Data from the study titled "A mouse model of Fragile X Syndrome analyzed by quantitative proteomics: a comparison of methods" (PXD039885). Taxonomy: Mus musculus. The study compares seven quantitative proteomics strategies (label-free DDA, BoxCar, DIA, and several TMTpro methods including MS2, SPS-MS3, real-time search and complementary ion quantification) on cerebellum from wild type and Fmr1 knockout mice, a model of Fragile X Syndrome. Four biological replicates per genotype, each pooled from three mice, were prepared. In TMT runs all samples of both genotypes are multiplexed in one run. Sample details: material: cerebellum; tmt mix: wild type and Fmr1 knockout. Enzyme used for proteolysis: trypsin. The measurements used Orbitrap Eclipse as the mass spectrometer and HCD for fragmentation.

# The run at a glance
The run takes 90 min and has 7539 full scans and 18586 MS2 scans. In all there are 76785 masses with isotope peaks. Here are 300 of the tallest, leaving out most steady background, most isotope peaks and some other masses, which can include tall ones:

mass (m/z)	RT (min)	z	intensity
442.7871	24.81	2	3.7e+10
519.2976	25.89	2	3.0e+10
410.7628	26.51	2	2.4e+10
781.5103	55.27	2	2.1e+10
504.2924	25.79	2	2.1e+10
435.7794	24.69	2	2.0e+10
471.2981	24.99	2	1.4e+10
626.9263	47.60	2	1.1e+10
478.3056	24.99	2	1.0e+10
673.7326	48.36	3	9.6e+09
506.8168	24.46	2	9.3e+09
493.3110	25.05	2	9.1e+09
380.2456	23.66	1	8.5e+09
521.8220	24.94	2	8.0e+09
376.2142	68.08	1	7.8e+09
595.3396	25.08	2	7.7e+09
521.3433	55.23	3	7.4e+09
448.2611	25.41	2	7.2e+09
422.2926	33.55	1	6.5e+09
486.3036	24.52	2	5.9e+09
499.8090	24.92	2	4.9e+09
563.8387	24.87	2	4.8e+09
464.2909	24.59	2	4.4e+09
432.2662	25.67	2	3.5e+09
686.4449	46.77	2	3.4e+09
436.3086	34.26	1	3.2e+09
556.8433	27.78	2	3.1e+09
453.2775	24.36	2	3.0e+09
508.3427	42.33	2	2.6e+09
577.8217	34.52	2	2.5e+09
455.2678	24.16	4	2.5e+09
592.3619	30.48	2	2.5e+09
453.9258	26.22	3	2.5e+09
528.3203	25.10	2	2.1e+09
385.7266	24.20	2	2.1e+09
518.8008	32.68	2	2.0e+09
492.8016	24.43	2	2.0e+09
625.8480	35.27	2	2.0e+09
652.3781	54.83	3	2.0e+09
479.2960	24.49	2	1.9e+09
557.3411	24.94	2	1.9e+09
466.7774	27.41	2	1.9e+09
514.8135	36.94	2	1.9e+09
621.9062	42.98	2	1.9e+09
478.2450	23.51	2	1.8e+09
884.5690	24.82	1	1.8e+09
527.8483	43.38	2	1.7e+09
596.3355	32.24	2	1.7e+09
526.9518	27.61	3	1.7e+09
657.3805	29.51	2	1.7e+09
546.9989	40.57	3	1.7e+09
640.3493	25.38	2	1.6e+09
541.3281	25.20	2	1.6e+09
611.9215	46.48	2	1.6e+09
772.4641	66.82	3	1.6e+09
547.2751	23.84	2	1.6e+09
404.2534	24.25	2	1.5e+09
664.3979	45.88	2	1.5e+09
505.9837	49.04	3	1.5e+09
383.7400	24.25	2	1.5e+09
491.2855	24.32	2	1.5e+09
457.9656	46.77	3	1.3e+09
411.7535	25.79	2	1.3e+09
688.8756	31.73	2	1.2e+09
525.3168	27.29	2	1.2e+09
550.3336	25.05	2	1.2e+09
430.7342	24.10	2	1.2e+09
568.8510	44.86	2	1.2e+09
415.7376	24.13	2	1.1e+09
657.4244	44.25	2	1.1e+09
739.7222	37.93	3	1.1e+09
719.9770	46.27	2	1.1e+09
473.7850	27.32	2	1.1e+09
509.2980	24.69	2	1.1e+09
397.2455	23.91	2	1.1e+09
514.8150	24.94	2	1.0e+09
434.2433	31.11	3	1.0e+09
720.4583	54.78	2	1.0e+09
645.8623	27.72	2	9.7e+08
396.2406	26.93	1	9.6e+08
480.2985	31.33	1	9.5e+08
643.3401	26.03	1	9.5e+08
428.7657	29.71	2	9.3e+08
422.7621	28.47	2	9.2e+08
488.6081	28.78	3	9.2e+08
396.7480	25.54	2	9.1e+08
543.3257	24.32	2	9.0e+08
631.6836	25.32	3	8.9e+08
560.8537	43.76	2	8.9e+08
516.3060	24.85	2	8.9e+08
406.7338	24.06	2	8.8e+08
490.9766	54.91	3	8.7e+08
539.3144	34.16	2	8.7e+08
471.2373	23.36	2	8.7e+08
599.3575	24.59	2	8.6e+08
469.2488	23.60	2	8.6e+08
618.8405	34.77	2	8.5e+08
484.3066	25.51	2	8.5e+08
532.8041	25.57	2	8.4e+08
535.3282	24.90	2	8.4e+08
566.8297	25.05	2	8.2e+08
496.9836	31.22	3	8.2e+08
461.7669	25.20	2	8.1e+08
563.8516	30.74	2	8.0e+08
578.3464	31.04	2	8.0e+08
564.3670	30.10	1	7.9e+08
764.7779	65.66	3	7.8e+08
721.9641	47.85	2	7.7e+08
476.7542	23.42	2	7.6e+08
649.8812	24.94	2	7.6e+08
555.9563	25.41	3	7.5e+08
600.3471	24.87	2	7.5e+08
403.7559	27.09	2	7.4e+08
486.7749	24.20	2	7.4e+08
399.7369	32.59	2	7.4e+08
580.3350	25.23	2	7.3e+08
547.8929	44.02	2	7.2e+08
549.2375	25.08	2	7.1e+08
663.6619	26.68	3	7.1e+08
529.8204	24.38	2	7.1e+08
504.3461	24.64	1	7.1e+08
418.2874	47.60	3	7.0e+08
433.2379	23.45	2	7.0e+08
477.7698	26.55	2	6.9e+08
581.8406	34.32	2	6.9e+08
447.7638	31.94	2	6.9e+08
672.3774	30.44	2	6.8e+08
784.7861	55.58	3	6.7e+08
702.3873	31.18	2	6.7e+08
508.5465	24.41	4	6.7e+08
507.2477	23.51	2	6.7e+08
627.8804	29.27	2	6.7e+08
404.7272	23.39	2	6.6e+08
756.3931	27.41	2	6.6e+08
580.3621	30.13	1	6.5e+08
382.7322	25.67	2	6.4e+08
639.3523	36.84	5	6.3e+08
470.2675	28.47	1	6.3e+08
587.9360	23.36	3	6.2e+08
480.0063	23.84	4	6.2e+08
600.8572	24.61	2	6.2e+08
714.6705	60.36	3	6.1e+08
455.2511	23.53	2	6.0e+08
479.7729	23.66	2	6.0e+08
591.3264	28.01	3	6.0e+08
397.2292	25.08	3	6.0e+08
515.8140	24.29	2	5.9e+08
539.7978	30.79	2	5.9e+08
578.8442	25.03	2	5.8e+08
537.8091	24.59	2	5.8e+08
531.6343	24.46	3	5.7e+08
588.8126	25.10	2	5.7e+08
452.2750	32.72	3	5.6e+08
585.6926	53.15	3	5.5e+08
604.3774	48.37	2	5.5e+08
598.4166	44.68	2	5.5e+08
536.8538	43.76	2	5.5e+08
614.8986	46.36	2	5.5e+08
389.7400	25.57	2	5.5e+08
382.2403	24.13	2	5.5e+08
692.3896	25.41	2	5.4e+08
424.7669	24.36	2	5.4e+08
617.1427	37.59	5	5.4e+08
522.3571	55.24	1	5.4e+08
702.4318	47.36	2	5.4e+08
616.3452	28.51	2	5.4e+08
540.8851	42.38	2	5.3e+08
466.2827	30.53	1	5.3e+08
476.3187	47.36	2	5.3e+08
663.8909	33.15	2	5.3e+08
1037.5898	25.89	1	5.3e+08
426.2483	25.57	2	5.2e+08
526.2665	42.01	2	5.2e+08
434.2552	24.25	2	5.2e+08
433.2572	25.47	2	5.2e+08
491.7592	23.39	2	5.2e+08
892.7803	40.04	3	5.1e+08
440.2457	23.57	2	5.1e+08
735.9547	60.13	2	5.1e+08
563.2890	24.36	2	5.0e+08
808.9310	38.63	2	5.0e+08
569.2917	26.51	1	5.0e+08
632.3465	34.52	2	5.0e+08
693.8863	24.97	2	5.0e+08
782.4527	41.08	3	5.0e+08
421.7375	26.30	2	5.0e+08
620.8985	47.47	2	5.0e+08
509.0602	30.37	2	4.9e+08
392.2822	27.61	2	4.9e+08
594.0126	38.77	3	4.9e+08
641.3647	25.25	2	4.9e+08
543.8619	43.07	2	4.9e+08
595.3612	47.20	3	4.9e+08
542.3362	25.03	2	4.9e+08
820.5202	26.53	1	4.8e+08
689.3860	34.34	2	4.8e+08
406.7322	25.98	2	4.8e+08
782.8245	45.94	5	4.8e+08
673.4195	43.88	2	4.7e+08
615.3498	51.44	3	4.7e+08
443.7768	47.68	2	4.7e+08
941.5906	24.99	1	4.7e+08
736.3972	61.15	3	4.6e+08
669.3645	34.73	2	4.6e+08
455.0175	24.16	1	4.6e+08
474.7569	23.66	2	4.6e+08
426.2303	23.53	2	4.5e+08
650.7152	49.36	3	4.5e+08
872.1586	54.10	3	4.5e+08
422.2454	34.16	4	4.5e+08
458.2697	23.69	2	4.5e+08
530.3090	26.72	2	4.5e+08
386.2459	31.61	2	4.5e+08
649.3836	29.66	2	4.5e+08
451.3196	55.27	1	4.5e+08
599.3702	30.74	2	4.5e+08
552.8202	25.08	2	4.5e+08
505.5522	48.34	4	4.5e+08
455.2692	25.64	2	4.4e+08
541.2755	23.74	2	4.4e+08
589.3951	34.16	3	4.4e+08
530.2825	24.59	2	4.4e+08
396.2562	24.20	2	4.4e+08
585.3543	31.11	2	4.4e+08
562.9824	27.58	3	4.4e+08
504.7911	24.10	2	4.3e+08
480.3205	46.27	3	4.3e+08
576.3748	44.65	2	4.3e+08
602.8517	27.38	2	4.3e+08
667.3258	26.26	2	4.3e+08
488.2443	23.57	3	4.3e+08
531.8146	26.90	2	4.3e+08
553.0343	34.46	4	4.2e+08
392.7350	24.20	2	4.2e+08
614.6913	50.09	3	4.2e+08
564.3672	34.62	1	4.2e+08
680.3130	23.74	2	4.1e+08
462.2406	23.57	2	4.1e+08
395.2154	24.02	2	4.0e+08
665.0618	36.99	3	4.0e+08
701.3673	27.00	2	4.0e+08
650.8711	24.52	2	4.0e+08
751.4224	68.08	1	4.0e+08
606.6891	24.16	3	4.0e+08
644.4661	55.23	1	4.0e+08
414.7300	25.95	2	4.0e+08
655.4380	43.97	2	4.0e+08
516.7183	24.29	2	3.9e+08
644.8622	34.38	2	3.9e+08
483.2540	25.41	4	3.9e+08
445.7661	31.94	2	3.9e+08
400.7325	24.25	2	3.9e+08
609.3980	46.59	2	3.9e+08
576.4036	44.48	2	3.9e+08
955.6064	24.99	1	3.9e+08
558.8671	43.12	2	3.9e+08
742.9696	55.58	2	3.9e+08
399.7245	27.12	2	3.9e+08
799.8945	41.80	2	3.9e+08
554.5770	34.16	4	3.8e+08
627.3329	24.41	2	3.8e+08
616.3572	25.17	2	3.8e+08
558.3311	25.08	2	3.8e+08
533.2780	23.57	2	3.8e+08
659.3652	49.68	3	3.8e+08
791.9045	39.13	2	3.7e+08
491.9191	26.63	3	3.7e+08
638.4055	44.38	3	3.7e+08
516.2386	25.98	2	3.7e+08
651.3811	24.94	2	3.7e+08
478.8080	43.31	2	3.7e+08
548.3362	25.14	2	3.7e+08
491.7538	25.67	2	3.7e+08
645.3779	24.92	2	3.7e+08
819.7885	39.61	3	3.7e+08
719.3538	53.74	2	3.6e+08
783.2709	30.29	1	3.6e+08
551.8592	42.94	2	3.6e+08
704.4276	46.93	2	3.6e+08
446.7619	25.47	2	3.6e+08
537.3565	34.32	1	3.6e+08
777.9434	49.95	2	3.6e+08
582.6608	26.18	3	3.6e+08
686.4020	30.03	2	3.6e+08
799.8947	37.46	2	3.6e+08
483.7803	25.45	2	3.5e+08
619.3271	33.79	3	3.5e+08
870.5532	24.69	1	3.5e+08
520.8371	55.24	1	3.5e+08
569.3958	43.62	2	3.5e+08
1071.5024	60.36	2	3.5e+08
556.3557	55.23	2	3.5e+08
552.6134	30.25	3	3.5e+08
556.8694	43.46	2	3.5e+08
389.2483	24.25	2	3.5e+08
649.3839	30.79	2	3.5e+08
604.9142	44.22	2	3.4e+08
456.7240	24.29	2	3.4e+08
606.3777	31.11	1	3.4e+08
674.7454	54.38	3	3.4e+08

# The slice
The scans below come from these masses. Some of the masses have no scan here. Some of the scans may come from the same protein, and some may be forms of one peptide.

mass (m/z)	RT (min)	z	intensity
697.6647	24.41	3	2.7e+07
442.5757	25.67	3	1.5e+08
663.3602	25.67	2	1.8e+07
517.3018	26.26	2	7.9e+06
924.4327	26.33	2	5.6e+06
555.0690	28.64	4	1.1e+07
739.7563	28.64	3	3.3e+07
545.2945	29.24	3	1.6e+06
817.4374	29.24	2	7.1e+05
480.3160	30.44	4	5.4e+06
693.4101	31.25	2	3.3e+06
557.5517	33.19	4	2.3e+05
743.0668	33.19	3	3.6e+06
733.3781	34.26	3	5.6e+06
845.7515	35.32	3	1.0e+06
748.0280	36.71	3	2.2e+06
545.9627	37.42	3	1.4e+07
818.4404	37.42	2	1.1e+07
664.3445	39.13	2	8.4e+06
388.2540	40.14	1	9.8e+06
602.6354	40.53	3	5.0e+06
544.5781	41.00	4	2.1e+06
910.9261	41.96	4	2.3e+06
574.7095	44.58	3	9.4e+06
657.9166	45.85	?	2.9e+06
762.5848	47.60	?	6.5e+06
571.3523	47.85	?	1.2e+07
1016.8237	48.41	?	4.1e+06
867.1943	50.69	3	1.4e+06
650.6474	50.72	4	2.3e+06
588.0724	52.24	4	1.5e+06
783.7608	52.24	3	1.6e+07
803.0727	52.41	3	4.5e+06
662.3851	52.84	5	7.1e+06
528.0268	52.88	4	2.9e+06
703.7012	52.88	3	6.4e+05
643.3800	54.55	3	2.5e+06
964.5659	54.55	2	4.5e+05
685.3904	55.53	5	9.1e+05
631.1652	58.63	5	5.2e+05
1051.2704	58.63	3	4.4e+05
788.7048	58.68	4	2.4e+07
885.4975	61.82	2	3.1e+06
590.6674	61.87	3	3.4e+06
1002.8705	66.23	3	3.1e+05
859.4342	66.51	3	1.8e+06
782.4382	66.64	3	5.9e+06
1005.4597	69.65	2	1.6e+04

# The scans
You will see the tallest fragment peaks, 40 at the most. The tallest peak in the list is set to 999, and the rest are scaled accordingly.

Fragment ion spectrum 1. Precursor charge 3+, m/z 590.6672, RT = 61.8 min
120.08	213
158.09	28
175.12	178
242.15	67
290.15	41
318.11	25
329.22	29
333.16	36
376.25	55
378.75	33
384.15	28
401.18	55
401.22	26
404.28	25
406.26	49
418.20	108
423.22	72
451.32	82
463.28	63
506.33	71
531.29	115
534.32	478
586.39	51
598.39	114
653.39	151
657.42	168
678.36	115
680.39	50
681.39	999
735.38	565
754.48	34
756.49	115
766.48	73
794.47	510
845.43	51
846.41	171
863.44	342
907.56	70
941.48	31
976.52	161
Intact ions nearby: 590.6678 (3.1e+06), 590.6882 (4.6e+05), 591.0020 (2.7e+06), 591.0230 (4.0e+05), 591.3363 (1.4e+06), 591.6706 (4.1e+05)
Peak annotations: {"Imm-F": 120.08, "y1-NH3": 158.09, "y1": 175.12, "LQ internal": 242.15, "y2": 290.15, "QGF internal": 333.16, "y3-NH3": 401.18, "b1": 406.26, "y3": 418.20, "y7-H2O++": 423.22, "b2": 463.28, "a3": 506.33, "y4": 531.29, "b3": 534.32, "a4": 653.39, "y5": 678.36, "b4": 681.39, "y6": 735.38, "a5": 766.48, "b5": 794.47, "y7-H2O": 845.43, "y7-NH3": 846.41, "y7": 863.44, "b6": 907.56, "y8": 976.52}
Match: [TMTpro]-TGAFLLQGFIQDR
Match probability: 99%
Other candidates: nothing close

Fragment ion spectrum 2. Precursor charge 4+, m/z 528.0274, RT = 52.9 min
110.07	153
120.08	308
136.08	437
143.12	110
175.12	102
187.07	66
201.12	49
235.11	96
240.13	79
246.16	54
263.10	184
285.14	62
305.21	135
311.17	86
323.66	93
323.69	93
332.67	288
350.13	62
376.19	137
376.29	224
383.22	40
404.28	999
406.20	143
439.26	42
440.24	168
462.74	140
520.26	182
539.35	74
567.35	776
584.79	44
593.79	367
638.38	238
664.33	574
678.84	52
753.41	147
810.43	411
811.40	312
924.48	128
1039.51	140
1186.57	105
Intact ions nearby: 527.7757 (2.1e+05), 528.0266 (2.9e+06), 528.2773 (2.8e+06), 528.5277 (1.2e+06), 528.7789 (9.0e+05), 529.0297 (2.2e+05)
Peak annotations: {"Imm-H": 110.07, "Imm-F": 120.08, "Imm-Y": 136.08, "y1": 175.12, "AD internal": 187.07, "YA internal": 235.11, "y2": 246.16, "FD internal": 263.10, "FH internal": 285.14, "tag ion": 305.21, "y6-H2O++": 323.66, "y6++": 332.67, "YAD internal": 350.13, "IFD internal": 376.19, "a1": 376.29, "y3": 383.22, "b1": 404.28, "y7++": 406.20, "y4": 440.24, "y8++": 462.74, "y9++": 520.26, "a2": 539.35, "b2": 567.35, "y10-H2O++": 584.79, "y10++": 593.79, "b3": 638.38, "y6": 664.33, "y12++": 678.84, "b4": 753.41, "b5": 810.43, "y7": 811.40, "y8": 924.48, "y9": 1039.51, "y10": 1186.57}
Match: [TMTpro]-VYADGIFDLFHSGHAR
Match probability: 99%
Other candidates: nothing close

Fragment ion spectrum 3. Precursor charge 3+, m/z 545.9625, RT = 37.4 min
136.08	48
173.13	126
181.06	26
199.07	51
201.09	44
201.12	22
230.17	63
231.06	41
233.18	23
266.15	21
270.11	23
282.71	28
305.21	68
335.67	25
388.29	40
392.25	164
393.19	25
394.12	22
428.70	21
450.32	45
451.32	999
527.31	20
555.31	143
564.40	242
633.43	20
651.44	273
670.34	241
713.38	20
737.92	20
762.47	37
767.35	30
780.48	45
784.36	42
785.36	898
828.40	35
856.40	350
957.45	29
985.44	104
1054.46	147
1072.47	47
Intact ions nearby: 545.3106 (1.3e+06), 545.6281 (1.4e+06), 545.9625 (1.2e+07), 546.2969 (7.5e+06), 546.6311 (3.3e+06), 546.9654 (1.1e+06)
Peak annotations: {"Imm-Y": 136.08, "SL-CO internal": 173.13, "AE internal": 201.09, "SL internal": 201.12, "DD internal": 231.06, "y2++": 282.71, "tag ion": 305.21, "b1": 392.25, "YDD internal": 394.12, "y1": 451.32, "a2": 527.31, "b2": 555.31, "y2": 564.40, "y3-H2O": 633.43, "y3": 651.44, "b3": 670.34, "y4-H2O": 762.47, "b4-H2O": 767.35, "y4": 780.48, "b4": 785.36, "a5": 828.40, "b5": 856.40, "a6": 957.45, "b6": 985.44, "b7-H2O": 1054.46, "b7": 1072.47}
Match: [TMTpro]-SYDDAESLK[TMTpro]
Match probability: 99%
Other candidates: nothing close

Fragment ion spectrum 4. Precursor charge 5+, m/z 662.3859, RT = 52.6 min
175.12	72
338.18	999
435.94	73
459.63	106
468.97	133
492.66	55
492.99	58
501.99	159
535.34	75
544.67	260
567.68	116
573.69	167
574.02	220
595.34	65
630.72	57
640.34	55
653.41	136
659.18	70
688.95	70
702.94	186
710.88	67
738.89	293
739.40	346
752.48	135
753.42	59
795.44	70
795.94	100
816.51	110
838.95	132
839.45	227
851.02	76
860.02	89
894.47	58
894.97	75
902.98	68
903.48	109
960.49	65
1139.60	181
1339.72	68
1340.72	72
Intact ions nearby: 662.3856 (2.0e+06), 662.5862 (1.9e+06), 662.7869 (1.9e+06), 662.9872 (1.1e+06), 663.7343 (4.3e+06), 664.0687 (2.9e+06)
Peak annotations: {"y1": 175.12, "y2": 338.18, "b6+++": 435.94, "b7+++": 468.97, "b8+++": 501.99, "b9+++": 544.67, "b10+++": 573.69, "b10+++ 13C": 574.02, "y10++": 595.34, "b6++": 653.41, "b7++": 702.94, "y13++": 738.89, "y13++ 13C": 739.40, "b8++": 752.48, "y14++": 795.44, "y14++ 13C": 795.94, "b9++": 816.51, "y15++": 838.95, "y15++ 13C": 839.45, "b10-H2O++": 851.02, "b10++": 860.02, "y16-NH3++": 894.47, "y16-NH3++ 13C": 894.97, "y16++": 902.98, "y16++ 13C": 903.48, "y8-NH3": 960.49}
Match: [TMTpro]-RDK[TMTpro]PVTVVQSIGTEVIGTLRPDYR
Match probability: 90%
Other candidates: nothing close

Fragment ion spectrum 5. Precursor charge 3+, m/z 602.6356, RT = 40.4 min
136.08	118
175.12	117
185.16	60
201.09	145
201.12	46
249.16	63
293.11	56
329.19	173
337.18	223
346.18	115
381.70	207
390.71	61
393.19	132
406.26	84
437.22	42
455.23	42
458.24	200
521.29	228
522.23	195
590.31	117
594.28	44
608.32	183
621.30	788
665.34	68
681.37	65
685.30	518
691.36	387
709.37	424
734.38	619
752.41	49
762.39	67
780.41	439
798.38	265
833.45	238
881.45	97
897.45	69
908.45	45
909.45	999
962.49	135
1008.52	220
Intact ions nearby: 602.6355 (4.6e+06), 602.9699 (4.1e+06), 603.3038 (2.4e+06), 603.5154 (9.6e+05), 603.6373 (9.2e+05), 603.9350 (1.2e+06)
Peak annotations: {"Imm-Y": 136.08, "y1": 175.12, "AE internal": 201.09, "YE internal": 293.11, "y3-CH4SO": 329.19, "y3": 393.19, "b1": 406.26, "y4-CH4SO": 458.24, "b2": 521.29, "y4": 522.23, "b3-H2O": 590.31, "b3": 608.32, "y5-CH4SO": 621.30, "a4": 681.37, "y5": 685.30, "b4-H2O": 691.36, "b4": 709.37, "y6-CH4SO": 734.38, "a5": 752.41, "b5-H2O": 762.39, "b5": 780.41, "y6": 798.38, "y7-CH4SO": 833.45, "a6": 881.45, "y7": 897.45, "b6": 909.45, "y8-CH4SO": 962.49, "b7": 1008.52}
Match: [TMTpro]-TDSTAEVIYEAM[Oxidation]R
Match probability: 99%
Other candidates: nothing close

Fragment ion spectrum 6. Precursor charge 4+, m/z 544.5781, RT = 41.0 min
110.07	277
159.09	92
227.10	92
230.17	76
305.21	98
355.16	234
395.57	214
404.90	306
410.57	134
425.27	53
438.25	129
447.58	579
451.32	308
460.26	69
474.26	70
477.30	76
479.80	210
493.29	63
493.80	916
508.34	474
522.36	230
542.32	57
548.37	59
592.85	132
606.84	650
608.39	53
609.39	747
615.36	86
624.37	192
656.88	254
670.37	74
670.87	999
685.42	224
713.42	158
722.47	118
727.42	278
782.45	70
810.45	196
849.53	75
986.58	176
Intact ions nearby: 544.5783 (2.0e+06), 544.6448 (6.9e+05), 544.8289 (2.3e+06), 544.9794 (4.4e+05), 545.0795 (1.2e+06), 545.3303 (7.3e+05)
Peak annotations: {"Imm-H": 110.07, "PE internal": 227.10, "tag ion": 305.21, "PEQ internal": 355.16, "b7+++": 404.90, "b4++": 425.27, "b8+++": 447.58, "y1": 451.32, "b5++": 493.80, "y2": 508.34, "b6++": 542.32, "b7++": 606.84, "y3": 609.39, "b8++": 670.87, "y4": 722.47, "b9++": 727.42, "b4": 849.53, "b5": 986.58}
Match: [TMTpro]-RQLFHPEQLITGK[TMTpro]
Match probability: 99%
Other candidates: nothing close

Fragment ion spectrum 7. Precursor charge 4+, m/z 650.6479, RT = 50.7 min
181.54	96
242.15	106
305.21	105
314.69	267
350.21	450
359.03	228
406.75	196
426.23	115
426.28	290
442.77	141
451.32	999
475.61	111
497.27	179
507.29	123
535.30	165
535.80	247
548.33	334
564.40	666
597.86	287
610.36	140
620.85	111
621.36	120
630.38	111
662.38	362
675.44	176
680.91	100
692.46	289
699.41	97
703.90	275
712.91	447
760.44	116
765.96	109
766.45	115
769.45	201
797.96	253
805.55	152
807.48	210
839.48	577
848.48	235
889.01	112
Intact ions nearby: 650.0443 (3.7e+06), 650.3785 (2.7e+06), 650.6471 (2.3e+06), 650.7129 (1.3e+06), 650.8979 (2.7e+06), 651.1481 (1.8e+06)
Peak annotations: {"LQ internal": 242.15, "tag ion": 305.21, "b2++": 426.28, "y1": 451.32, "b4++": 548.33, "y2": 564.40, "b5++": 597.86, "b6++": 662.38, "y3-NH3": 675.44, "y3": 692.46, "b7-H2O++": 703.90, "b7++": 712.91, "b8-H2O++": 760.44, "b8++": 769.45, "b9++": 797.96, "y4": 805.55, "b10-H2O++": 839.48, "b10++": 848.48, "b11-H2O++": 889.01}
Match: [TMTpro]-K[TMTpro]NPM[Oxidation]VETLGTVLQLK[TMTpro]
Match probability: 99%
Other candidates: nothing close

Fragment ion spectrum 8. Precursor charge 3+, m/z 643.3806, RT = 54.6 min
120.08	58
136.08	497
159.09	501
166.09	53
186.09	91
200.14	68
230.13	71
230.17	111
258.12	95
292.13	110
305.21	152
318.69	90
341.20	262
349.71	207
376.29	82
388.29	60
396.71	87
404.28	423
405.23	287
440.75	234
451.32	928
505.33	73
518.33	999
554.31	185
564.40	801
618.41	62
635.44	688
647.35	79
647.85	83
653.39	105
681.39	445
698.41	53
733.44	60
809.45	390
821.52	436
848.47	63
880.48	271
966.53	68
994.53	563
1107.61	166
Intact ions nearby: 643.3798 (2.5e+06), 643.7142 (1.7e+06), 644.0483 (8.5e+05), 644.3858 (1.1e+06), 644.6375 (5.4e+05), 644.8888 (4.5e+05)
Peak annotations: {"Imm-Y": 136.08, "Imm-W": 159.09, "AN internal": 186.09, "WA-CO internal": 230.13, "WA internal": 258.12, "YQ internal": 292.13, "tag ion": 305.21, "a1": 376.29, "b1": 404.28, "y1": 451.32, "b2": 518.33, "y2": 564.40, "y3-NH3": 618.41, "y3": 635.44, "a3": 653.39, "b3": 681.39, "b4": 809.45, "y4": 821.52, "b5": 880.48, "a6": 966.53, "b6": 994.53, "b7": 1107.61}
Match: [TMTpro]-VNYQANIWALK[TMTpro]
Match probability: 99%
Other candidates: nothing close

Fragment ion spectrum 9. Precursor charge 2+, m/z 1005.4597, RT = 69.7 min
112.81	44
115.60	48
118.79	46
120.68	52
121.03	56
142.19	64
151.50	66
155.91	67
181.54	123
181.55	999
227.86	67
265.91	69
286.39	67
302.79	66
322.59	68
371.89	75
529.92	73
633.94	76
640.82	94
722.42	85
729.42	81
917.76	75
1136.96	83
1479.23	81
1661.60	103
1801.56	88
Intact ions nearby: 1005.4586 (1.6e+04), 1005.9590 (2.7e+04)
Peak annotations: no assignments
Match: unknown

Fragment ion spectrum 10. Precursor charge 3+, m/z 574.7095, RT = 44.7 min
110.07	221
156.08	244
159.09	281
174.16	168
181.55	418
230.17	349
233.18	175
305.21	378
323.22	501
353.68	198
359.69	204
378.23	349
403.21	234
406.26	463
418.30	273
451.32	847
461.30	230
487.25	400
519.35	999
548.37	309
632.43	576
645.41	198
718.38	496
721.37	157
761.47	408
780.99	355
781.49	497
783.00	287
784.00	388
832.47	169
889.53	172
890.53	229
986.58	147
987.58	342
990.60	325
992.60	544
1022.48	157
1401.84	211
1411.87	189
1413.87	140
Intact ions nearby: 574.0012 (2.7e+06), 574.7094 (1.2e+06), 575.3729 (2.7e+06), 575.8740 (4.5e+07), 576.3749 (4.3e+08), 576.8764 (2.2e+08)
Peak annotations: {"tag ion": 305.21, "b1": 406.26, "y1": 451.32, "b2": 519.35, "b3": 632.43}
Match: [TMTpro]-TIILEQLRK[TMTpro]
Match probability: 95%
Other candidates: nothing close

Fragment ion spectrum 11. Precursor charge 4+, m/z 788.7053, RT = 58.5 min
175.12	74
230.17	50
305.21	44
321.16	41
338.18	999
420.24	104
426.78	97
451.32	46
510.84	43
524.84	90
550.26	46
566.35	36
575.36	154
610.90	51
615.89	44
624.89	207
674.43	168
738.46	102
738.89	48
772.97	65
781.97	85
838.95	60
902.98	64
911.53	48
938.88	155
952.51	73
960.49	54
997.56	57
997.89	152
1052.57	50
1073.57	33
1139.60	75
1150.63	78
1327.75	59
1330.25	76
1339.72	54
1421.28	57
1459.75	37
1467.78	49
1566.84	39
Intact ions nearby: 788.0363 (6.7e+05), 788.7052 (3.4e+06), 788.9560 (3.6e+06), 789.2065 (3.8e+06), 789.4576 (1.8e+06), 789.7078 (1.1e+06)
Against scan 4, this peptide measures about 156.10 Da lighter. The peaks in common include that scan's y1, y2, y13++, y15++ and y16++. Moved by the same mass, divided by the ion's charge: scan 4's b6++ to 575.36 (b5++ here), b7++ to 624.89 (b6++ here), b8++ to 674.43 (b7++ here), b9++ to 738.46 (b8++ here), b10++ to 781.97 (b9++ here).
Peak annotations: {"y1": 175.12, "tag ion": 305.21, "y2-NH3": 321.16, "y2": 338.18, "b1": 420.24, "b2++": 426.78, "b4++": 524.84, "y4": 550.26, "b5-H2O++": 566.35, "b5++": 575.36, "b6-H2O++": 615.89, "b6++": 624.89, "b7++": 674.43, "b8++": 738.46, "y13++": 738.89, "b9-H2O++": 772.97, "b9++": 781.97, "y15++": 838.95, "y16++": 902.98, "y22+++": 911.53, "b21+++": 938.88, "y17++": 952.51, "y8-NH3": 960.49, "y19++": 1052.57, "y9-NH3": 1073.57, "y21++": 1150.63, "y13-NH3": 1459.75}
Match: [TMTpro]-DK[TMTpro]PVTVVQSIGTEVIGTLRPDYR
Match probability: 99%
Other candidates: nothing close

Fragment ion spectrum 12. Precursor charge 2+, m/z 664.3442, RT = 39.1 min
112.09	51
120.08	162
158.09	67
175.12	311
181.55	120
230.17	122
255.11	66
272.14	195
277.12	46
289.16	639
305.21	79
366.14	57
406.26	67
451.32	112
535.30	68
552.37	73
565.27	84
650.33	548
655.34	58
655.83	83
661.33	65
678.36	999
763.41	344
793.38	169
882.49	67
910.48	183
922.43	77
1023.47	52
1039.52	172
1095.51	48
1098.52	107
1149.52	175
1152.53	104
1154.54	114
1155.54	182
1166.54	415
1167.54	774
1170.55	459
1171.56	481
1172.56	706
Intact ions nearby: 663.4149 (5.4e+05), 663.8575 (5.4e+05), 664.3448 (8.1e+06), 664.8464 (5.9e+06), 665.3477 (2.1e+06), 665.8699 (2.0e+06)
Peak annotations: {"Imm-R-NH3": 112.09, "Imm-F": 120.08, "y1-NH3": 158.09, "y1": 175.12, "y2-NH3": 272.14, "FE internal": 277.12, "y2": 289.16, "tag ion": 305.21, "b1": 406.26, "b2": 535.30, "y4": 565.27, "b3": 650.33, "prec-H2O++": 655.34, "prec-NH3++": 655.83, "y5-NH3": 661.33, "y5": 678.36, "b4": 763.41, "y6": 793.38, "a5": 882.49, "b5": 910.48, "y7": 922.43, "b6": 1039.52}
Match: [TMTpro]-TEDLFENR
Match probability: 99%
Other candidates: nothing close

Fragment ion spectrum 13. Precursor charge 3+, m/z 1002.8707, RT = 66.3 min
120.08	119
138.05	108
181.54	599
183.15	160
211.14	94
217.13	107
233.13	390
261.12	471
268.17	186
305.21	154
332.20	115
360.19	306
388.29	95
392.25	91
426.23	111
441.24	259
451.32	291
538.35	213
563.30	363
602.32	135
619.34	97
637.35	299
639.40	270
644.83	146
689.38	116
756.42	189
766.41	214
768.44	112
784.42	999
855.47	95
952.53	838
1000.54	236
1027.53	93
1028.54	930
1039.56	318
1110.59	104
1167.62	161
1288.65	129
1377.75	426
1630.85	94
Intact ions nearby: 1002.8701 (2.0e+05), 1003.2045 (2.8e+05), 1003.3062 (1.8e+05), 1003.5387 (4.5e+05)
Peak annotations: {"Imm-F": 120.08, "PL-CO internal": 183.15, "PL internal": 211.14, "PY-CO internal": 233.13, "PY internal": 261.12, "PLG internal": 268.17, "tag ion": 305.21, "PYV internal": 360.19, "b1": 392.25, "PLGAS internal": 426.23, "y1": 451.32, "y2": 538.35, "PYVLE internal": 602.32, "b4-H2O": 619.34, "b4": 637.35, "y3": 639.40, "y11++": 689.38, "a5": 756.42, "b5-H2O": 766.41, "y4": 768.44, "b5": 784.42, "y5": 855.47, "y6": 952.53, "a7": 1000.54, "b7": 1028.54, "y7": 1039.56, "y8": 1110.59, "y9": 1167.62, "b9": 1288.65, "y11": 1377.75}
Match: [TMTpro]-STGSFPFPYVLEPLGASPSETSK[TMTpro]
Match probability: 99%
Other candidates: nothing close

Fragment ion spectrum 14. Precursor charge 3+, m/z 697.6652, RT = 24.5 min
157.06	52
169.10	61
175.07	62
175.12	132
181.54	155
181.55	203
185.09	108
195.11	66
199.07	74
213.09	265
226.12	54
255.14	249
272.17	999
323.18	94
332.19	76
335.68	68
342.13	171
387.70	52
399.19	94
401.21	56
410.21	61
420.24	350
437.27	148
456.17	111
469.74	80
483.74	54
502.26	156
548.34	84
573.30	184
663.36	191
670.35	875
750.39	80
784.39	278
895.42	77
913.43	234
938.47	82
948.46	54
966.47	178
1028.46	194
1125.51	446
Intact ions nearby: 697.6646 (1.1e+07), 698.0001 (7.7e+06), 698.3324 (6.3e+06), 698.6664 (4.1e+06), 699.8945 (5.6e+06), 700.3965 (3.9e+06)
Peak annotations: {"SS-H2O internal": 157.06, "PA internal": 169.10, "SS internal": 175.07, "y1": 175.12, "PD-CO internal": 185.09, "PD internal": 213.09, "y2-NH3": 255.14, "y2": 272.17, "b3-H2O++": 323.18, "b3++": 332.19, "y6++": 335.68, "EPD internal": 342.13, "PATE internal": 399.19, "y3": 401.21, "b5-H2O++": 410.21, "PDEN internal": 456.17, "b6++": 483.74, "y4": 502.26, "b2": 548.34, "y5": 573.30, "b3": 663.36, "y6": 670.35, "b4": 750.39, "y7": 784.39, "y8-H2O": 895.42, "y8": 913.43, "a6": 938.47, "b6-H2O": 948.46, "b6": 966.47, "y9": 1028.46, "y10": 1125.51}
Match: DK[TMTpro]DSSEPDENPATEPR
Match probability: 99%
Other candidates: nothing close

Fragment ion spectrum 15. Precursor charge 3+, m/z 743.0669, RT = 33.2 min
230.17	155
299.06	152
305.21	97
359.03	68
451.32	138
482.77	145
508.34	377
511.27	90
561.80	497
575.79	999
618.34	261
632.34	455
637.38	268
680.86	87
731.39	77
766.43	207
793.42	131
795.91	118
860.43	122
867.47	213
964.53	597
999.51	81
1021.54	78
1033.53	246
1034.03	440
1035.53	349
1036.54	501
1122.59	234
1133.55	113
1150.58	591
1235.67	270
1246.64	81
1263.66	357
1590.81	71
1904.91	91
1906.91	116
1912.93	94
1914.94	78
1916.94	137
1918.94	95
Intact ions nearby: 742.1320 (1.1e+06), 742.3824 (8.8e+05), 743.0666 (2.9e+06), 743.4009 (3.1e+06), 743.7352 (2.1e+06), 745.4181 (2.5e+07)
Peak annotations: {"tag ion": 305.21, "y1": 451.32, "y6++": 482.77, "y2": 508.34, "b6++": 511.27, "b7++": 575.79, "b8++": 632.34, "y3": 637.38, "b9++": 680.86, "b10++": 731.39, "y4": 766.43, "b4-NH3": 793.42, "b11++": 795.91, "b12++": 860.43, "y5": 867.47, "y6": 964.53, "b6": 1021.54, "a7": 1122.59, "b7-NH3": 1133.55, "b7": 1150.58, "a8": 1235.67, "b8-NH3": 1246.64, "b8": 1263.66, "b11": 1590.81}
Match: [TMTpro]-ERYGPNELPTEEGK[TMTpro]
Match probability: 99%
Other candidates: nothing close

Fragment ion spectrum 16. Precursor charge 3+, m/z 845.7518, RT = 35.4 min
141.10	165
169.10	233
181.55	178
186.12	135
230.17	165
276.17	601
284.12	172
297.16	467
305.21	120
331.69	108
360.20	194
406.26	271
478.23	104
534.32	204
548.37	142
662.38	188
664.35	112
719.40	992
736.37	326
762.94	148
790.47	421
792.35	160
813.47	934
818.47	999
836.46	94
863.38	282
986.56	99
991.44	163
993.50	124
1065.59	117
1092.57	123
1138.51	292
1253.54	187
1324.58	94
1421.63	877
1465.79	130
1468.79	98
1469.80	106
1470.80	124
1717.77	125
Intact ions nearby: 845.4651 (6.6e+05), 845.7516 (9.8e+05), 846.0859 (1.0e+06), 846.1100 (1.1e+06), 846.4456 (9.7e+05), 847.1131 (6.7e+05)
Peak annotations: {"PA-CO internal": 141.10, "PA internal": 169.10, "y2": 276.17, "PAD internal": 284.12, "PAQ internal": 297.16, "tag ion": 305.21, "b1": 406.26, "y4": 478.23, "b2": 534.32, "b3": 662.38, "b4": 719.40, "a5": 790.47, "y7": 792.35, "b5": 818.47, "y8": 863.38, "b7": 986.56, "y9": 991.44, "y10": 1138.51, "y11": 1253.54, "y12": 1324.58, "y13": 1421.63, "y16": 1717.77}
Match: [TMTpro]-TQQGVPAQPADFQANAESDTR
Match probability: 99%
Other candidates: nothing close

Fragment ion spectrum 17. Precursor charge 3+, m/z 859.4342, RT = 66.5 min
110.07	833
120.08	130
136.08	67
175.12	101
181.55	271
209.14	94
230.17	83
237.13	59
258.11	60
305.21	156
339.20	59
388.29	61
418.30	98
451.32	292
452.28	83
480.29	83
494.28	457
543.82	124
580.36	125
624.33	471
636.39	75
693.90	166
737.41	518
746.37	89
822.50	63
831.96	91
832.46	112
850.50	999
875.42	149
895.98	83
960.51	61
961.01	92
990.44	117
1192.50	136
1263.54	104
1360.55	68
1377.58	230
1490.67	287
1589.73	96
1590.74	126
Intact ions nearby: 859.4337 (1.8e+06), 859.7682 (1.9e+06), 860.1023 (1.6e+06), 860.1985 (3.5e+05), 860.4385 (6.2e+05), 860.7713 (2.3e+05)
Peak annotations: {"Imm-H": 110.07, "Imm-F": 120.08, "y1": 175.12, "HV-CO internal": 209.14, "HV internal": 237.13, "tag ion": 305.21, "b1": 452.28, "b6++": 494.28, "b7++": 543.82, "b3": 624.33, "b4": 737.41, "y5": 746.37, "a5": 822.50, "b5": 850.50, "y6": 875.42, "y7": 990.44, "y9": 1192.50, "y10": 1263.54, "y11-NH3": 1360.55, "y11": 1377.58, "y12": 1490.67, "y13": 1589.73, "y13 13C": 1590.74}
Match: [TMTpro]-FGDILHVINASDDEWWQAR
Match probability: 99%
Other candidates: nothing close

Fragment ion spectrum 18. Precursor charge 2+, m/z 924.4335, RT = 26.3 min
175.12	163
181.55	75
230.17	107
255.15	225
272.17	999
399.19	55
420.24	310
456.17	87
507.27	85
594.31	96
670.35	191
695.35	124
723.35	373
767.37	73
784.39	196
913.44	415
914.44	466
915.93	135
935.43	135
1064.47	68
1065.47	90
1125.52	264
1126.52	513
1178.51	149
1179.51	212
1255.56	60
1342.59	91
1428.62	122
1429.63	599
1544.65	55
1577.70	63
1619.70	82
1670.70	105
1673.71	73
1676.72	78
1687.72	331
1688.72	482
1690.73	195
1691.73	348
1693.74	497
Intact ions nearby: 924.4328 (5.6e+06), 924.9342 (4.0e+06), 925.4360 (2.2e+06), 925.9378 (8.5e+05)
Compared with scan 14, the neutral mass is about 243.12 Da lighter. The peaks in common include that scan's y1, y2, y6, y7, y8 and y10. Shifted by that mass: that scan's b3 to 420.24 (b1 here), b4 to 507.27 (b2 here), b6 to 723.35 (b4 here).
Peak annotations: {"y1": 175.12, "y2-NH3": 255.15, "y2": 272.17, "PATE internal": 399.19, "b1": 420.24, "PDEN internal": 456.17, "b2": 507.27, "b3": 594.31, "y6": 670.35, "a4": 695.35, "b4": 723.35, "y7-NH3": 767.37, "y7": 784.39, "y8": 913.44, "y8 13C": 914.44, "b6": 935.43, "b7": 1064.47, "b7 13C": 1065.47, "y10": 1125.52, "b8": 1178.51, "b8 13C": 1179.51, "y13": 1428.62}
Match: [TMTpro]-DSSEPDENPATEPR
Match probability: 99%
Other candidates: nothing close

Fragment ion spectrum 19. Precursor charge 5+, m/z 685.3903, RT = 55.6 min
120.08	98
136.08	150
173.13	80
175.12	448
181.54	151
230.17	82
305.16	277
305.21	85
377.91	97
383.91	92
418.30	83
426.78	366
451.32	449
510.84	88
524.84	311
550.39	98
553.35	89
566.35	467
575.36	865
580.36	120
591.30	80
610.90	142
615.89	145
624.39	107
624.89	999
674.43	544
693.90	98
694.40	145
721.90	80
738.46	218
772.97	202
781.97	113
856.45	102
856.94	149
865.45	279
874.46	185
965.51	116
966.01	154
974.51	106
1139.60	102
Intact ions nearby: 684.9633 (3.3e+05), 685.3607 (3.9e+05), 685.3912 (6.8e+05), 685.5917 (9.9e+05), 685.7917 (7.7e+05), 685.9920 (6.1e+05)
Compared with scan 11, this peptide measures about 271.12 Da heavier. The peaks in common include that scan's b2++, b4++, b5++, b6++, b7++, b8++, b9++ and y1. Shifted by that mass, divided by the ion's charge: scan 11's y13++ to 874.46 (y15++ here), y15++ to 974.51 (y17++ here).
Peak annotations: {"Imm-Y": 136.08, "y1": 175.12, "y4++": 305.16, "tag ion": 305.21, "b2++": 426.78, "b4++": 524.84, "b5-H2O++": 566.35, "b5++": 575.36, "y4-H2O": 591.30, "b6-H2O++": 615.89, "b6++": 624.89, "b7++": 674.43, "y12-H2O++": 721.90, "b8++": 738.46, "b9-H2O++": 772.97, "b9++": 781.97, "y15-H2O++": 865.45, "y15++": 874.46, "y17-H2O++": 965.51, "y17-NH3++": 966.01, "y17++": 974.51}
Match: [TMTpro]-DK[TMTpro]PVTVVQSIGTEVIGTLRPDYRDR
Match probability: 90%
Other candidates: nothing close

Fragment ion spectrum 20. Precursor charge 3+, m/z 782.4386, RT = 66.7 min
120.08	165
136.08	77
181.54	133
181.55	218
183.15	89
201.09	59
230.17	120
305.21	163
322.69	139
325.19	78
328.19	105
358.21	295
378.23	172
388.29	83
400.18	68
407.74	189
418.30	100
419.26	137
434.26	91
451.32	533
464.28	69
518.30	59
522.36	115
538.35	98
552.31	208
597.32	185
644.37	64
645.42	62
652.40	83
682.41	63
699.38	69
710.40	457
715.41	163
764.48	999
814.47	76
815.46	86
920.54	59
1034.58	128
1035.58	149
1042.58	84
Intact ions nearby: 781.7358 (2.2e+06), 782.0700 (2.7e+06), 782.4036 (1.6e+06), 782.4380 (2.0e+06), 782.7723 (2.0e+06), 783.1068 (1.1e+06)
Peak annotations: {"Imm-F": 120.08, "Imm-Y": 136.08, "tag ion": 305.21, "VLD internal": 328.19, "b1": 419.26, "y1": 451.32, "y2": 538.35, "b3": 644.37, "y3": 652.40, "b4": 715.41, "b5": 814.47, "y4": 815.46, "b7": 1042.58}
Match: [TMTpro]-NPQAVLDVLEFYNSK[TMTpro]
Match probability: 99%
Other candidates: nothing close

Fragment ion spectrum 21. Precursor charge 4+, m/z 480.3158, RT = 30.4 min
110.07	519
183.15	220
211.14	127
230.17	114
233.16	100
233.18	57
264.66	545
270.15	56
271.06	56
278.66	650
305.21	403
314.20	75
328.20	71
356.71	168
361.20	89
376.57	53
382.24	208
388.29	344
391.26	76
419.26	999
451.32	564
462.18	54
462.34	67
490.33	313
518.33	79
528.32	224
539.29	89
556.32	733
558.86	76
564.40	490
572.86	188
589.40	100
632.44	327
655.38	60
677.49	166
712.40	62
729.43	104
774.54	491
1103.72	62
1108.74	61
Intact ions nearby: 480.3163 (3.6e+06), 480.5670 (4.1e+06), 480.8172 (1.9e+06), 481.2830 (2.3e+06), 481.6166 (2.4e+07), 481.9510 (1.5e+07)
Peak annotations: {"Imm-H": 110.07, "PL-CO internal": 183.15, "PL internal": 211.14, "b2-NH3++": 270.15, "b2++": 278.66, "tag ion": 305.21, "b3++": 328.20, "b4++": 356.71, "b5+++": 382.24, "a1": 391.26, "b1": 419.26, "y1": 451.32, "GK[TMTpro]-CO internal": 462.34, "GK[TMTpro] internal": 490.33, "a2": 528.32, "b2-NH3": 539.29, "b2": 556.32, "y2": 564.40, "b5++": 572.86, "VGK[TMTpro] internal": 589.40, "y6++": 632.44, "b3": 655.38, "y3": 677.49, "b4": 712.40, "y4": 774.54}
Match: [TMTpro]-NHVGK[TMTpro]PLLK[TMTpro]
Match probability: 99%
Other candidates: nothing close

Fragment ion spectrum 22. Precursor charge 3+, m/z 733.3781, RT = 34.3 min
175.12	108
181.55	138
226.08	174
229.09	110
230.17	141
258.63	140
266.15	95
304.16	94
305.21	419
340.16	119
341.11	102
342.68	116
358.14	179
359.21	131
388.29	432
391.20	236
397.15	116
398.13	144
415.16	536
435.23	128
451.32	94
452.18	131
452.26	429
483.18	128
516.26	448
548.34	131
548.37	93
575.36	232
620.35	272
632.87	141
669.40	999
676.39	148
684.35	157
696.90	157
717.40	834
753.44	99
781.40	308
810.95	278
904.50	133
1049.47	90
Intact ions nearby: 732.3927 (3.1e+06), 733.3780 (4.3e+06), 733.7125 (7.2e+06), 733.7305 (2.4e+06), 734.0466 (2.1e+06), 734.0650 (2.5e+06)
Peak annotations: {"y1": 175.12, "b2-H2O": 226.08, "y4++": 258.63, "PPA internal": 266.15, "tag ion": 305.21, "b3-NH3": 341.11, "y6++": 342.68, "b3": 358.14, "y7-CH4SO++": 359.21, "y7++": 391.20, "b4-H2O": 397.15, "b4-NH3": 398.13, "b4": 415.16, "y4-CH4SO": 452.26, "y4": 516.26, "y6-CH4SO": 620.35, "QDK[TMTpro] internal": 676.39, "y6": 684.35, "y7-CH4SO": 717.40, "y7": 781.40}
Match: [Acetyl]-SNNGVDIQDK[TMTpro]PPAPPM[Oxidation]R
Match probability: 90%
Other candidates: nothing close

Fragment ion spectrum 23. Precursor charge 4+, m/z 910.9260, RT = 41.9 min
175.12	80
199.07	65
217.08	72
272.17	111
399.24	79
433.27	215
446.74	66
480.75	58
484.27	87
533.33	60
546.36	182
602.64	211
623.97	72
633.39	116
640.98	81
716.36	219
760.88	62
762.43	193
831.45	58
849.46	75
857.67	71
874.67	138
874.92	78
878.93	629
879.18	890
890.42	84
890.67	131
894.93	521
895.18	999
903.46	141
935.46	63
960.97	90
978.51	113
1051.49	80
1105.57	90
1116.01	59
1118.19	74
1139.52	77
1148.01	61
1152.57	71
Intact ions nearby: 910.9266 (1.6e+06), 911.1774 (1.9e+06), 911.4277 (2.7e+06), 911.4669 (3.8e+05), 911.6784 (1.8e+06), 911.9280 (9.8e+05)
Peak annotations: {"y1": 175.12, "y2": 272.17, "y7++": 399.24, "b1": 433.27, "b2": 546.36, "y15+++": 623.97, "b3": 633.39, "b4": 762.43, "b5-H2O": 831.45, "b5": 849.46, "prec-CH4SO++++": 894.93, "prec-CH4SO++++ 13C": 895.18, "y15-CH4SO++": 903.46, "y15++": 935.46, "b6": 978.51, "b8": 1152.57}
Match: [TMTpro]-QLSESESSLEM[Oxidation]DDERYFNEM[Oxidation]SAQGLRPR
Match probability: 90%
Other candidates: nothing close

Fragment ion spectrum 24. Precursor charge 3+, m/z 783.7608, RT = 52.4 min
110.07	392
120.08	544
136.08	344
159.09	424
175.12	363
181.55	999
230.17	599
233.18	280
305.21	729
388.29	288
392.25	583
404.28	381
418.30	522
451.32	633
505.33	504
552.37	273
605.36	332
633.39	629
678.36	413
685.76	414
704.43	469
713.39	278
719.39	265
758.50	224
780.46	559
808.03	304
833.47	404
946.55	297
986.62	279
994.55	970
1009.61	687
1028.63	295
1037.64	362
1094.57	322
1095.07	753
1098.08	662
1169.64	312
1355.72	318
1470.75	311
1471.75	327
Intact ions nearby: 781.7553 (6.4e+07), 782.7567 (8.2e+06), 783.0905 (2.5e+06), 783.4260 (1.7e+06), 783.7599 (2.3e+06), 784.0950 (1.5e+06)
Peak annotations: {"Imm-F": 120.08, "Imm-W": 159.09, "tag ion": 305.21, "b1": 392.25, "b2": 505.33, "b3": 633.39, "y9++": 678.36, "b4": 780.46, "b6": 994.55, "y7": 1009.61, "y8": 1169.64, "y9": 1355.72, "y10": 1470.75, "y10 13C": 1471.75}
Match: [TMTpro]-SIQFVDWC[Carbamidomethyl]PTGFK[TMTpro]VG
Match probability: 99%
Other candidates: nothing close

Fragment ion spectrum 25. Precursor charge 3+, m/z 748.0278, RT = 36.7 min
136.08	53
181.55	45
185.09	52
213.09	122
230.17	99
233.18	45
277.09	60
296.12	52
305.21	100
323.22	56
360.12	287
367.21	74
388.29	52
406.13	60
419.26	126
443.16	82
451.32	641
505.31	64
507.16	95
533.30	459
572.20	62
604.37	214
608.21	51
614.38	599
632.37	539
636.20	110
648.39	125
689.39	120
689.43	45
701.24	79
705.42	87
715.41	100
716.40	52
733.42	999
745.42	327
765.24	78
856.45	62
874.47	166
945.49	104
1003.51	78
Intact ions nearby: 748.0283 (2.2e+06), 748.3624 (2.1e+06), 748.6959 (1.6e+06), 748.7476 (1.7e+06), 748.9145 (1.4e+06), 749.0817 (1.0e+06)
Peak annotations: {"Imm-Y": 136.08, "PD-CO internal": 185.09, "PD internal": 213.09, "M[Oxidation]E internal": 277.09, "tag ion": 305.21, "PDM[Oxidation] internal": 360.12, "M[Oxidation]EE internal": 406.13, "b1": 419.26, "y1": 451.32, "a2": 505.31, "PDM[Oxidation]M[Oxidation] internal": 507.16, "b2": 533.30, "a3": 604.37, "y2": 614.38, "b3": 632.37, "PDM[Oxidation]M[Oxidation]E internal": 636.20, "a4": 705.42, "b4-H2O": 715.41, "b4-NH3": 716.40, "b4": 733.42, "y3": 745.42, "PDM[Oxidation]M[Oxidation]EE internal": 765.24, "y4-H2O": 856.45, "y4": 874.47, "b6": 945.49, "y5": 1003.51}
Match: [TMTpro]-NNVTPDM[Oxidation]M[Oxidation]EEMYK[TMTpro]
Match probability: 99%
Other candidates: nothing close

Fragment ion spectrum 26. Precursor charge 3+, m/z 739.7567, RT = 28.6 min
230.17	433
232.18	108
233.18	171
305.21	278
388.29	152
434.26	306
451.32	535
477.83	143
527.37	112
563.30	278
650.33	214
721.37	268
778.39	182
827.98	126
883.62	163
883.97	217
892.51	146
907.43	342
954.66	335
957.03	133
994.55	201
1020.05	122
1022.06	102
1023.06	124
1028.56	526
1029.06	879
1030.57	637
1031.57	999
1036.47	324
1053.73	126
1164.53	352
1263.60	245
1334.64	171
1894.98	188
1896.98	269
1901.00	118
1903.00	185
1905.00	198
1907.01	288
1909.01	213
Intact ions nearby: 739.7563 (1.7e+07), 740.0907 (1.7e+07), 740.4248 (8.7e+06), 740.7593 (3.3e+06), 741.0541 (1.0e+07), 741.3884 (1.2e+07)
Peak annotations: {"tag ion": 305.21, "b1": 434.26, "y1": 451.32, "y3++": 477.83, "y4++": 527.37, "b2": 563.30, "b3": 650.33, "b4": 721.37, "b5": 778.39, "y10++": 827.98, "y2": 883.62, "b11++": 883.97, "y11++": 892.51, "b6": 907.43, "y3": 954.66, "b7": 1036.47, "y4": 1053.73, "b8": 1164.53, "b9": 1263.60, "b10": 1334.64}
Match: [TMTpro]-EESAGEEQVAK[TMTpro]K[TMTpro]
Match probability: 99%
Other candidates: nothing close

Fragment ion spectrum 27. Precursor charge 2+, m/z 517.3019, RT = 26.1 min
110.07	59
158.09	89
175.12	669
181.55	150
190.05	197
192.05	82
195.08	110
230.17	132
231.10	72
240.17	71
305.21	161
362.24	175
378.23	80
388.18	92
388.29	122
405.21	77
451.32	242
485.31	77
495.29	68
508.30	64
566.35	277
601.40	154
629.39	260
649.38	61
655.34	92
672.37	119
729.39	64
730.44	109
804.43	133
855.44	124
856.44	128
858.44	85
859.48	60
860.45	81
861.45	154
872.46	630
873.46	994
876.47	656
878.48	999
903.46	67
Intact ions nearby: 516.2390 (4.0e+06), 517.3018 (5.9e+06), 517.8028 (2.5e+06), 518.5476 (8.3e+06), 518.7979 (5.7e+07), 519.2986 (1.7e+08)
Peak annotations: {"y1-NH3": 158.09, "y1": 175.12, "tag ion": 305.21, "b1": 362.24, "y3-NH3": 388.18, "y3": 405.21, "prec-H2O++": 508.30, "a4": 601.40, "b4": 629.39, "y6-NH3": 655.34, "y6": 672.37, "b5": 730.44, "b6": 859.48}
Match: [TMTpro]-GPGLTER
Match probability: 45%
Other candidates: [TMTpro]-GPGITER 45%

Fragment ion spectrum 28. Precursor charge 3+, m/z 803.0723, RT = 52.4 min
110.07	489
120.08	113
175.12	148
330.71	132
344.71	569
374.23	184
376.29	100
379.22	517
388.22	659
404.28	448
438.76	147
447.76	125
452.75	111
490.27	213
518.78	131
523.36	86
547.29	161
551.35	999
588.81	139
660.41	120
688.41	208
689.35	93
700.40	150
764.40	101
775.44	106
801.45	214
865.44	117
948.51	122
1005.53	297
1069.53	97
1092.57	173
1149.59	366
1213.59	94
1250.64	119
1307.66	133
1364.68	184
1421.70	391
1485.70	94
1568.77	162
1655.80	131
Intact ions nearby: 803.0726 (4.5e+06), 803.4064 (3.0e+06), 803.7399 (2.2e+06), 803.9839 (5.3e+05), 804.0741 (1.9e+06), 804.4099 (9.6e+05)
Peak annotations: {"Imm-H": 110.07, "Imm-F": 120.08, "y1": 175.12, "b3++": 344.71, "a1": 376.29, "b4-H2O++": 379.22, "b4++": 388.22, "b1": 404.28, "b5-H2O++": 452.75, "b6++": 490.27, "b7++": 518.78, "a2": 523.36, "b8++": 547.29, "b2": 551.35, "b9-H2O++": 588.81, "a3": 660.41, "b3": 688.41, "b12-H2O++": 689.35, "y6-CH4SO": 700.40, "y6": 764.40, "b4": 775.44, "y7-CH4SO": 801.45, "y7": 865.44, "y8-CH4SO": 948.51, "y9-CH4SO": 1005.53, "y9": 1069.53, "y10-CH4SO": 1092.57, "y11-CH4SO": 1149.59, "y11": 1213.59, "y12-CH4SO": 1250.64, "y13-CH4SO": 1307.66, "y14-CH4SO": 1364.68, "y15-CH4SO": 1421.70, "y15": 1485.70, "y16-CH4SO": 1568.77, "y17-CH4SO": 1655.80}
Match: [TMTpro]-VFHSFGGGTGSGFTSLLM[Oxidation]ER
Match probability: 99%
Other candidates: nothing close

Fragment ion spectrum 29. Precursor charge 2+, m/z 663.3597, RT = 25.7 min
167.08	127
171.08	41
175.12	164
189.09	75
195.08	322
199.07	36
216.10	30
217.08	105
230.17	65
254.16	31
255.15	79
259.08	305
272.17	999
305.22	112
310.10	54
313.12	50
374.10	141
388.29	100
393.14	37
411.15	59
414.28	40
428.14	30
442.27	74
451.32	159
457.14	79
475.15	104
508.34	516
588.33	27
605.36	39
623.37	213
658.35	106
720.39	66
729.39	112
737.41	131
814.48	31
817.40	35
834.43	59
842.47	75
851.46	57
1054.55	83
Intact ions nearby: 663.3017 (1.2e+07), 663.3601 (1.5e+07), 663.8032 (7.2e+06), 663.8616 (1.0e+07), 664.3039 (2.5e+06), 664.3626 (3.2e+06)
Peak annotations: {"y1": 175.12, "y2-H2O": 254.16, "y2-NH3": 255.15, "y2": 272.17, "tag ion": 305.22, "a1": 414.28, "b1": 442.27, "b3": 658.35, "b4": 729.39, "a5": 814.48, "b5": 842.47, "b7": 1054.55}
Match: [TMTpro]-HTDAIPDPR
Match probability: 99%
Other candidates: nothing close

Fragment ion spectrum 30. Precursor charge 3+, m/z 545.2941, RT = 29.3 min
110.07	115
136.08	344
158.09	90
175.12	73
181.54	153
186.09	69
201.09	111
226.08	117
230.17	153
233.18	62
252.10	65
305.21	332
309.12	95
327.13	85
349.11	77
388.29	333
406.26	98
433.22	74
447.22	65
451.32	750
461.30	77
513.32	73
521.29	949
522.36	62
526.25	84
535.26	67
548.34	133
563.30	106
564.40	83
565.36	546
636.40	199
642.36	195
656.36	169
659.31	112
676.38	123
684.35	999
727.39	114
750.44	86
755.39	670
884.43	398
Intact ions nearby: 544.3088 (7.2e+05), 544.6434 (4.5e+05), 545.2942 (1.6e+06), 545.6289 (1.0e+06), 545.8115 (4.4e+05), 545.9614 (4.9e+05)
Peak annotations: {"Imm-Y": 136.08, "NA-CO internal": 158.09, "NA internal": 186.09, "AE internal": 201.09, "tag ion": 305.21, "b1": 406.26, "y1": 451.32, "b2": 521.29, "y2-NH3": 548.34, "y2": 565.36, "y3": 636.40, "a3": 656.36, "b3": 684.35, "a4": 727.39, "y4": 750.44, "b4": 755.39, "b5": 884.43}
Match: [TMTpro]-TDYAENANK[TMTpro]
Match probability: 99%
Other candidates: nothing close

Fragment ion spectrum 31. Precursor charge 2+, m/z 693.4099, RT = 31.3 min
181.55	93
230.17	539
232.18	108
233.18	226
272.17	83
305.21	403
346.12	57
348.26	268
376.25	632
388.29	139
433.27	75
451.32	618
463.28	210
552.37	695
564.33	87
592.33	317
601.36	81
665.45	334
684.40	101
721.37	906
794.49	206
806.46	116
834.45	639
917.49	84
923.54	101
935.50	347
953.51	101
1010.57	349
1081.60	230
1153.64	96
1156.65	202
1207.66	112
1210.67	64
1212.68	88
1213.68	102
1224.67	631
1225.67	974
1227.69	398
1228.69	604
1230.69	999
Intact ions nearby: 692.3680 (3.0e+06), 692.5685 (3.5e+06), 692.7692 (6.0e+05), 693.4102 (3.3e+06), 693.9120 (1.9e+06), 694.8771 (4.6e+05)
Peak annotations: {"tag ion": 305.21, "SEE internal": 346.12, "a1": 348.26, "b1": 376.25, "y1": 451.32, "b2": 463.28, "y2": 552.37, "a3": 564.33, "b3": 592.33, "y3": 665.45, "prec-H2O++": 684.40, "b4": 721.37, "y4": 794.49, "a5": 806.46, "b5": 834.45, "b6-H2O": 917.49, "y5": 923.54, "b6": 935.50, "y6": 1010.57}
Match: [TMTpro]-ASEEITK[TMTpro]
Match probability: 99%
Other candidates: nothing close

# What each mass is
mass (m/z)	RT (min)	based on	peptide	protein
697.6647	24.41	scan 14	DK[TMTpro]DSSEPDENPATEPR	Hepacam
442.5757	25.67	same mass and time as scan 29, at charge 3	[TMTpro]-HTDAIPDPR	Atp2a3
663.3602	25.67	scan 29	[TMTpro]-HTDAIPDPR	Atp2a3
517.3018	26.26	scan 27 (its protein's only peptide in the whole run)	[TMTpro]-GPGLTER (I or L uncertain)	Panx2 (rests on one peptide)
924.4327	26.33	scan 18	[TMTpro]-DSSEPDENPATEPR	Hepacam
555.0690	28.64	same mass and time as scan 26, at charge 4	[TMTpro]-EESAGEEQVAK[TMTpro]K[TMTpro]	Nefl
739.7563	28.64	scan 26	[TMTpro]-EESAGEEQVAK[TMTpro]K[TMTpro]	Nefl
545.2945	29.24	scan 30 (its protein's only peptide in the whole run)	[TMTpro]-TDYAENANK[TMTpro]	Tmeff2 (rests on one peptide)
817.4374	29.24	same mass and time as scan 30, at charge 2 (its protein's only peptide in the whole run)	[TMTpro]-TDYAENANK[TMTpro]	Tmeff2 (rests on one peptide)
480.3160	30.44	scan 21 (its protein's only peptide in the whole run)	[TMTpro]-NHVGK[TMTpro]PLLK[TMTpro]	Fam98a (or a close relative) (rests on one peptide)
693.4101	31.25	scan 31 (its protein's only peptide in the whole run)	[TMTpro]-ASEEITK[TMTpro]	Zranb3 (or a close relative) (rests on one peptide)
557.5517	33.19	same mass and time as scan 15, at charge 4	[TMTpro]-ERYGPNELPTEEGK[TMTpro]	Atp2a3
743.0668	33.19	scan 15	[TMTpro]-ERYGPNELPTEEGK[TMTpro]	Atp2a3
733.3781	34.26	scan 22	[Acetyl]-SNNGVDIQDK[TMTpro]PPAPPM[Oxidation]R	Pak1
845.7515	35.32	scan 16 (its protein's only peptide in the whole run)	[TMTpro]-TQQGVPAQPADFQANAESDTR	Ptprf (rests on one peptide)
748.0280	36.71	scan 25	[TMTpro]-NNVTPDM[Oxidation]M[Oxidation]EEMYK[TMTpro]	Rpl5
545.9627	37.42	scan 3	[TMTpro]-SYDDAESLK[TMTpro]	Top2b
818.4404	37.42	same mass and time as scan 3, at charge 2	[TMTpro]-SYDDAESLK[TMTpro]	Top2b
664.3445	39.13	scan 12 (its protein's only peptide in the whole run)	[TMTpro]-TEDLFENR	Larp4b (rests on one peptide)
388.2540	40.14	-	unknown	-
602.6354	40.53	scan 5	[TMTpro]-TDSTAEVIYEAM[Oxidation]R	Appl2
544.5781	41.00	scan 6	[TMTpro]-RQLFHPEQLITGK[TMTpro]	Tuba1b (or a close relative)
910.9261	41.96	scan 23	[TMTpro]-QLSESESSLEM[Oxidation]DDERYFNEM[Oxidation]SAQGLRPR	Ccdc6
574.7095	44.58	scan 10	[TMTpro]-TIILEQLRK[TMTpro]	Gabbr2
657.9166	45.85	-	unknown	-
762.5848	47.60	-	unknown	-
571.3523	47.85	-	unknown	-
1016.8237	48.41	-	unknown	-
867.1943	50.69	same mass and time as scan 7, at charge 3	[TMTpro]-K[TMTpro]NPM[Oxidation]VETLGTVLQLK[TMTpro]	Ptpn11
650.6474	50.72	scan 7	[TMTpro]-K[TMTpro]NPM[Oxidation]VETLGTVLQLK[TMTpro]	Ptpn11
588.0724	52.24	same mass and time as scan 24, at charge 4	[TMTpro]-SIQFVDWC[Carbamidomethyl]PTGFK[TMTpro]VG	Tuba1b (or a close relative)
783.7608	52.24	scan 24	[TMTpro]-SIQFVDWC[Carbamidomethyl]PTGFK[TMTpro]VG	Tuba1b (or a close relative)
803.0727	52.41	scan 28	[TMTpro]-VFHSFGGGTGSGFTSLLM[Oxidation]ER	Tuba1b (or a close relative)
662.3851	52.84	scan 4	[TMTpro]-RDK[TMTpro]PVTVVQSIGTEVIGTLRPDYR	Hepacam
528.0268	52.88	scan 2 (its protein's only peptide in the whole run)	[TMTpro]-VYADGIFDLFHSGHAR	Pcyt1a (or a close relative) (rests on one peptide)
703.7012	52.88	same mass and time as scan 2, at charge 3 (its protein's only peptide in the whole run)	[TMTpro]-VYADGIFDLFHSGHAR	Pcyt1a (or a close relative) (rests on one peptide)
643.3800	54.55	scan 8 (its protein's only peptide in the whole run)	[TMTpro]-VNYQANIWALK[TMTpro]	Mtap (rests on one peptide)
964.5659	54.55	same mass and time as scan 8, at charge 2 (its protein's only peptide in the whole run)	[TMTpro]-VNYQANIWALK[TMTpro]	Mtap (rests on one peptide)
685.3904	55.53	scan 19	[TMTpro]-DK[TMTpro]PVTVVQSIGTEVIGTLRPDYRDR	Hepacam
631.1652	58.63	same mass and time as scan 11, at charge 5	[TMTpro]-DK[TMTpro]PVTVVQSIGTEVIGTLRPDYR	Hepacam
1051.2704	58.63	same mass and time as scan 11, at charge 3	[TMTpro]-DK[TMTpro]PVTVVQSIGTEVIGTLRPDYR	Hepacam
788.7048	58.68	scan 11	[TMTpro]-DK[TMTpro]PVTVVQSIGTEVIGTLRPDYR	Hepacam
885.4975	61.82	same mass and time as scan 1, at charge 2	[TMTpro]-TGAFLLQGFIQDR	Bax
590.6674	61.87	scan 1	[TMTpro]-TGAFLLQGFIQDR	Bax
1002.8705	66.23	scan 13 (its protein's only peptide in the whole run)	[TMTpro]-STGSFPFPYVLEPLGASPSETSK[TMTpro]	Sall2 (rests on one peptide)
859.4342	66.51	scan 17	[TMTpro]-FGDILHVINASDDEWWQAR	Dlg1
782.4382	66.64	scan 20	[TMTpro]-NPQAVLDVLEFYNSK[TMTpro]	Pak1
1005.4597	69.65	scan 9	unknown	-

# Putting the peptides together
- Scans 4, 11, 14, 18 and 19: 5 peptides of Hepatic and glial cell adhesion molecule (Hepacam, Q640R3). These scans cover residues 73-98 and 317-332 of its 418 residues.
- Scans 6, 24 and 28: 3 peptides of Tubulin alpha-1B chain (Tuba1b, P05213). These scans cover residues 84-96, 137-156 and 340-354 of its 451 residues. Each could also come from a close relative.
- Scans 15 and 29: 2 peptides of Sarcoplasmic/endoplasmic reticulum calcium ATPase 3 (Atp2a3, Q64518). These scans cover residues 34-47 and 190-198 of its 999 residues.
- Scans 20 and 22: 2 peptides of Serine/threonine-protein kinase PAK 1 (Pak1, O88643). These scans cover residues 2-18 and 120-134 of its 545 residues.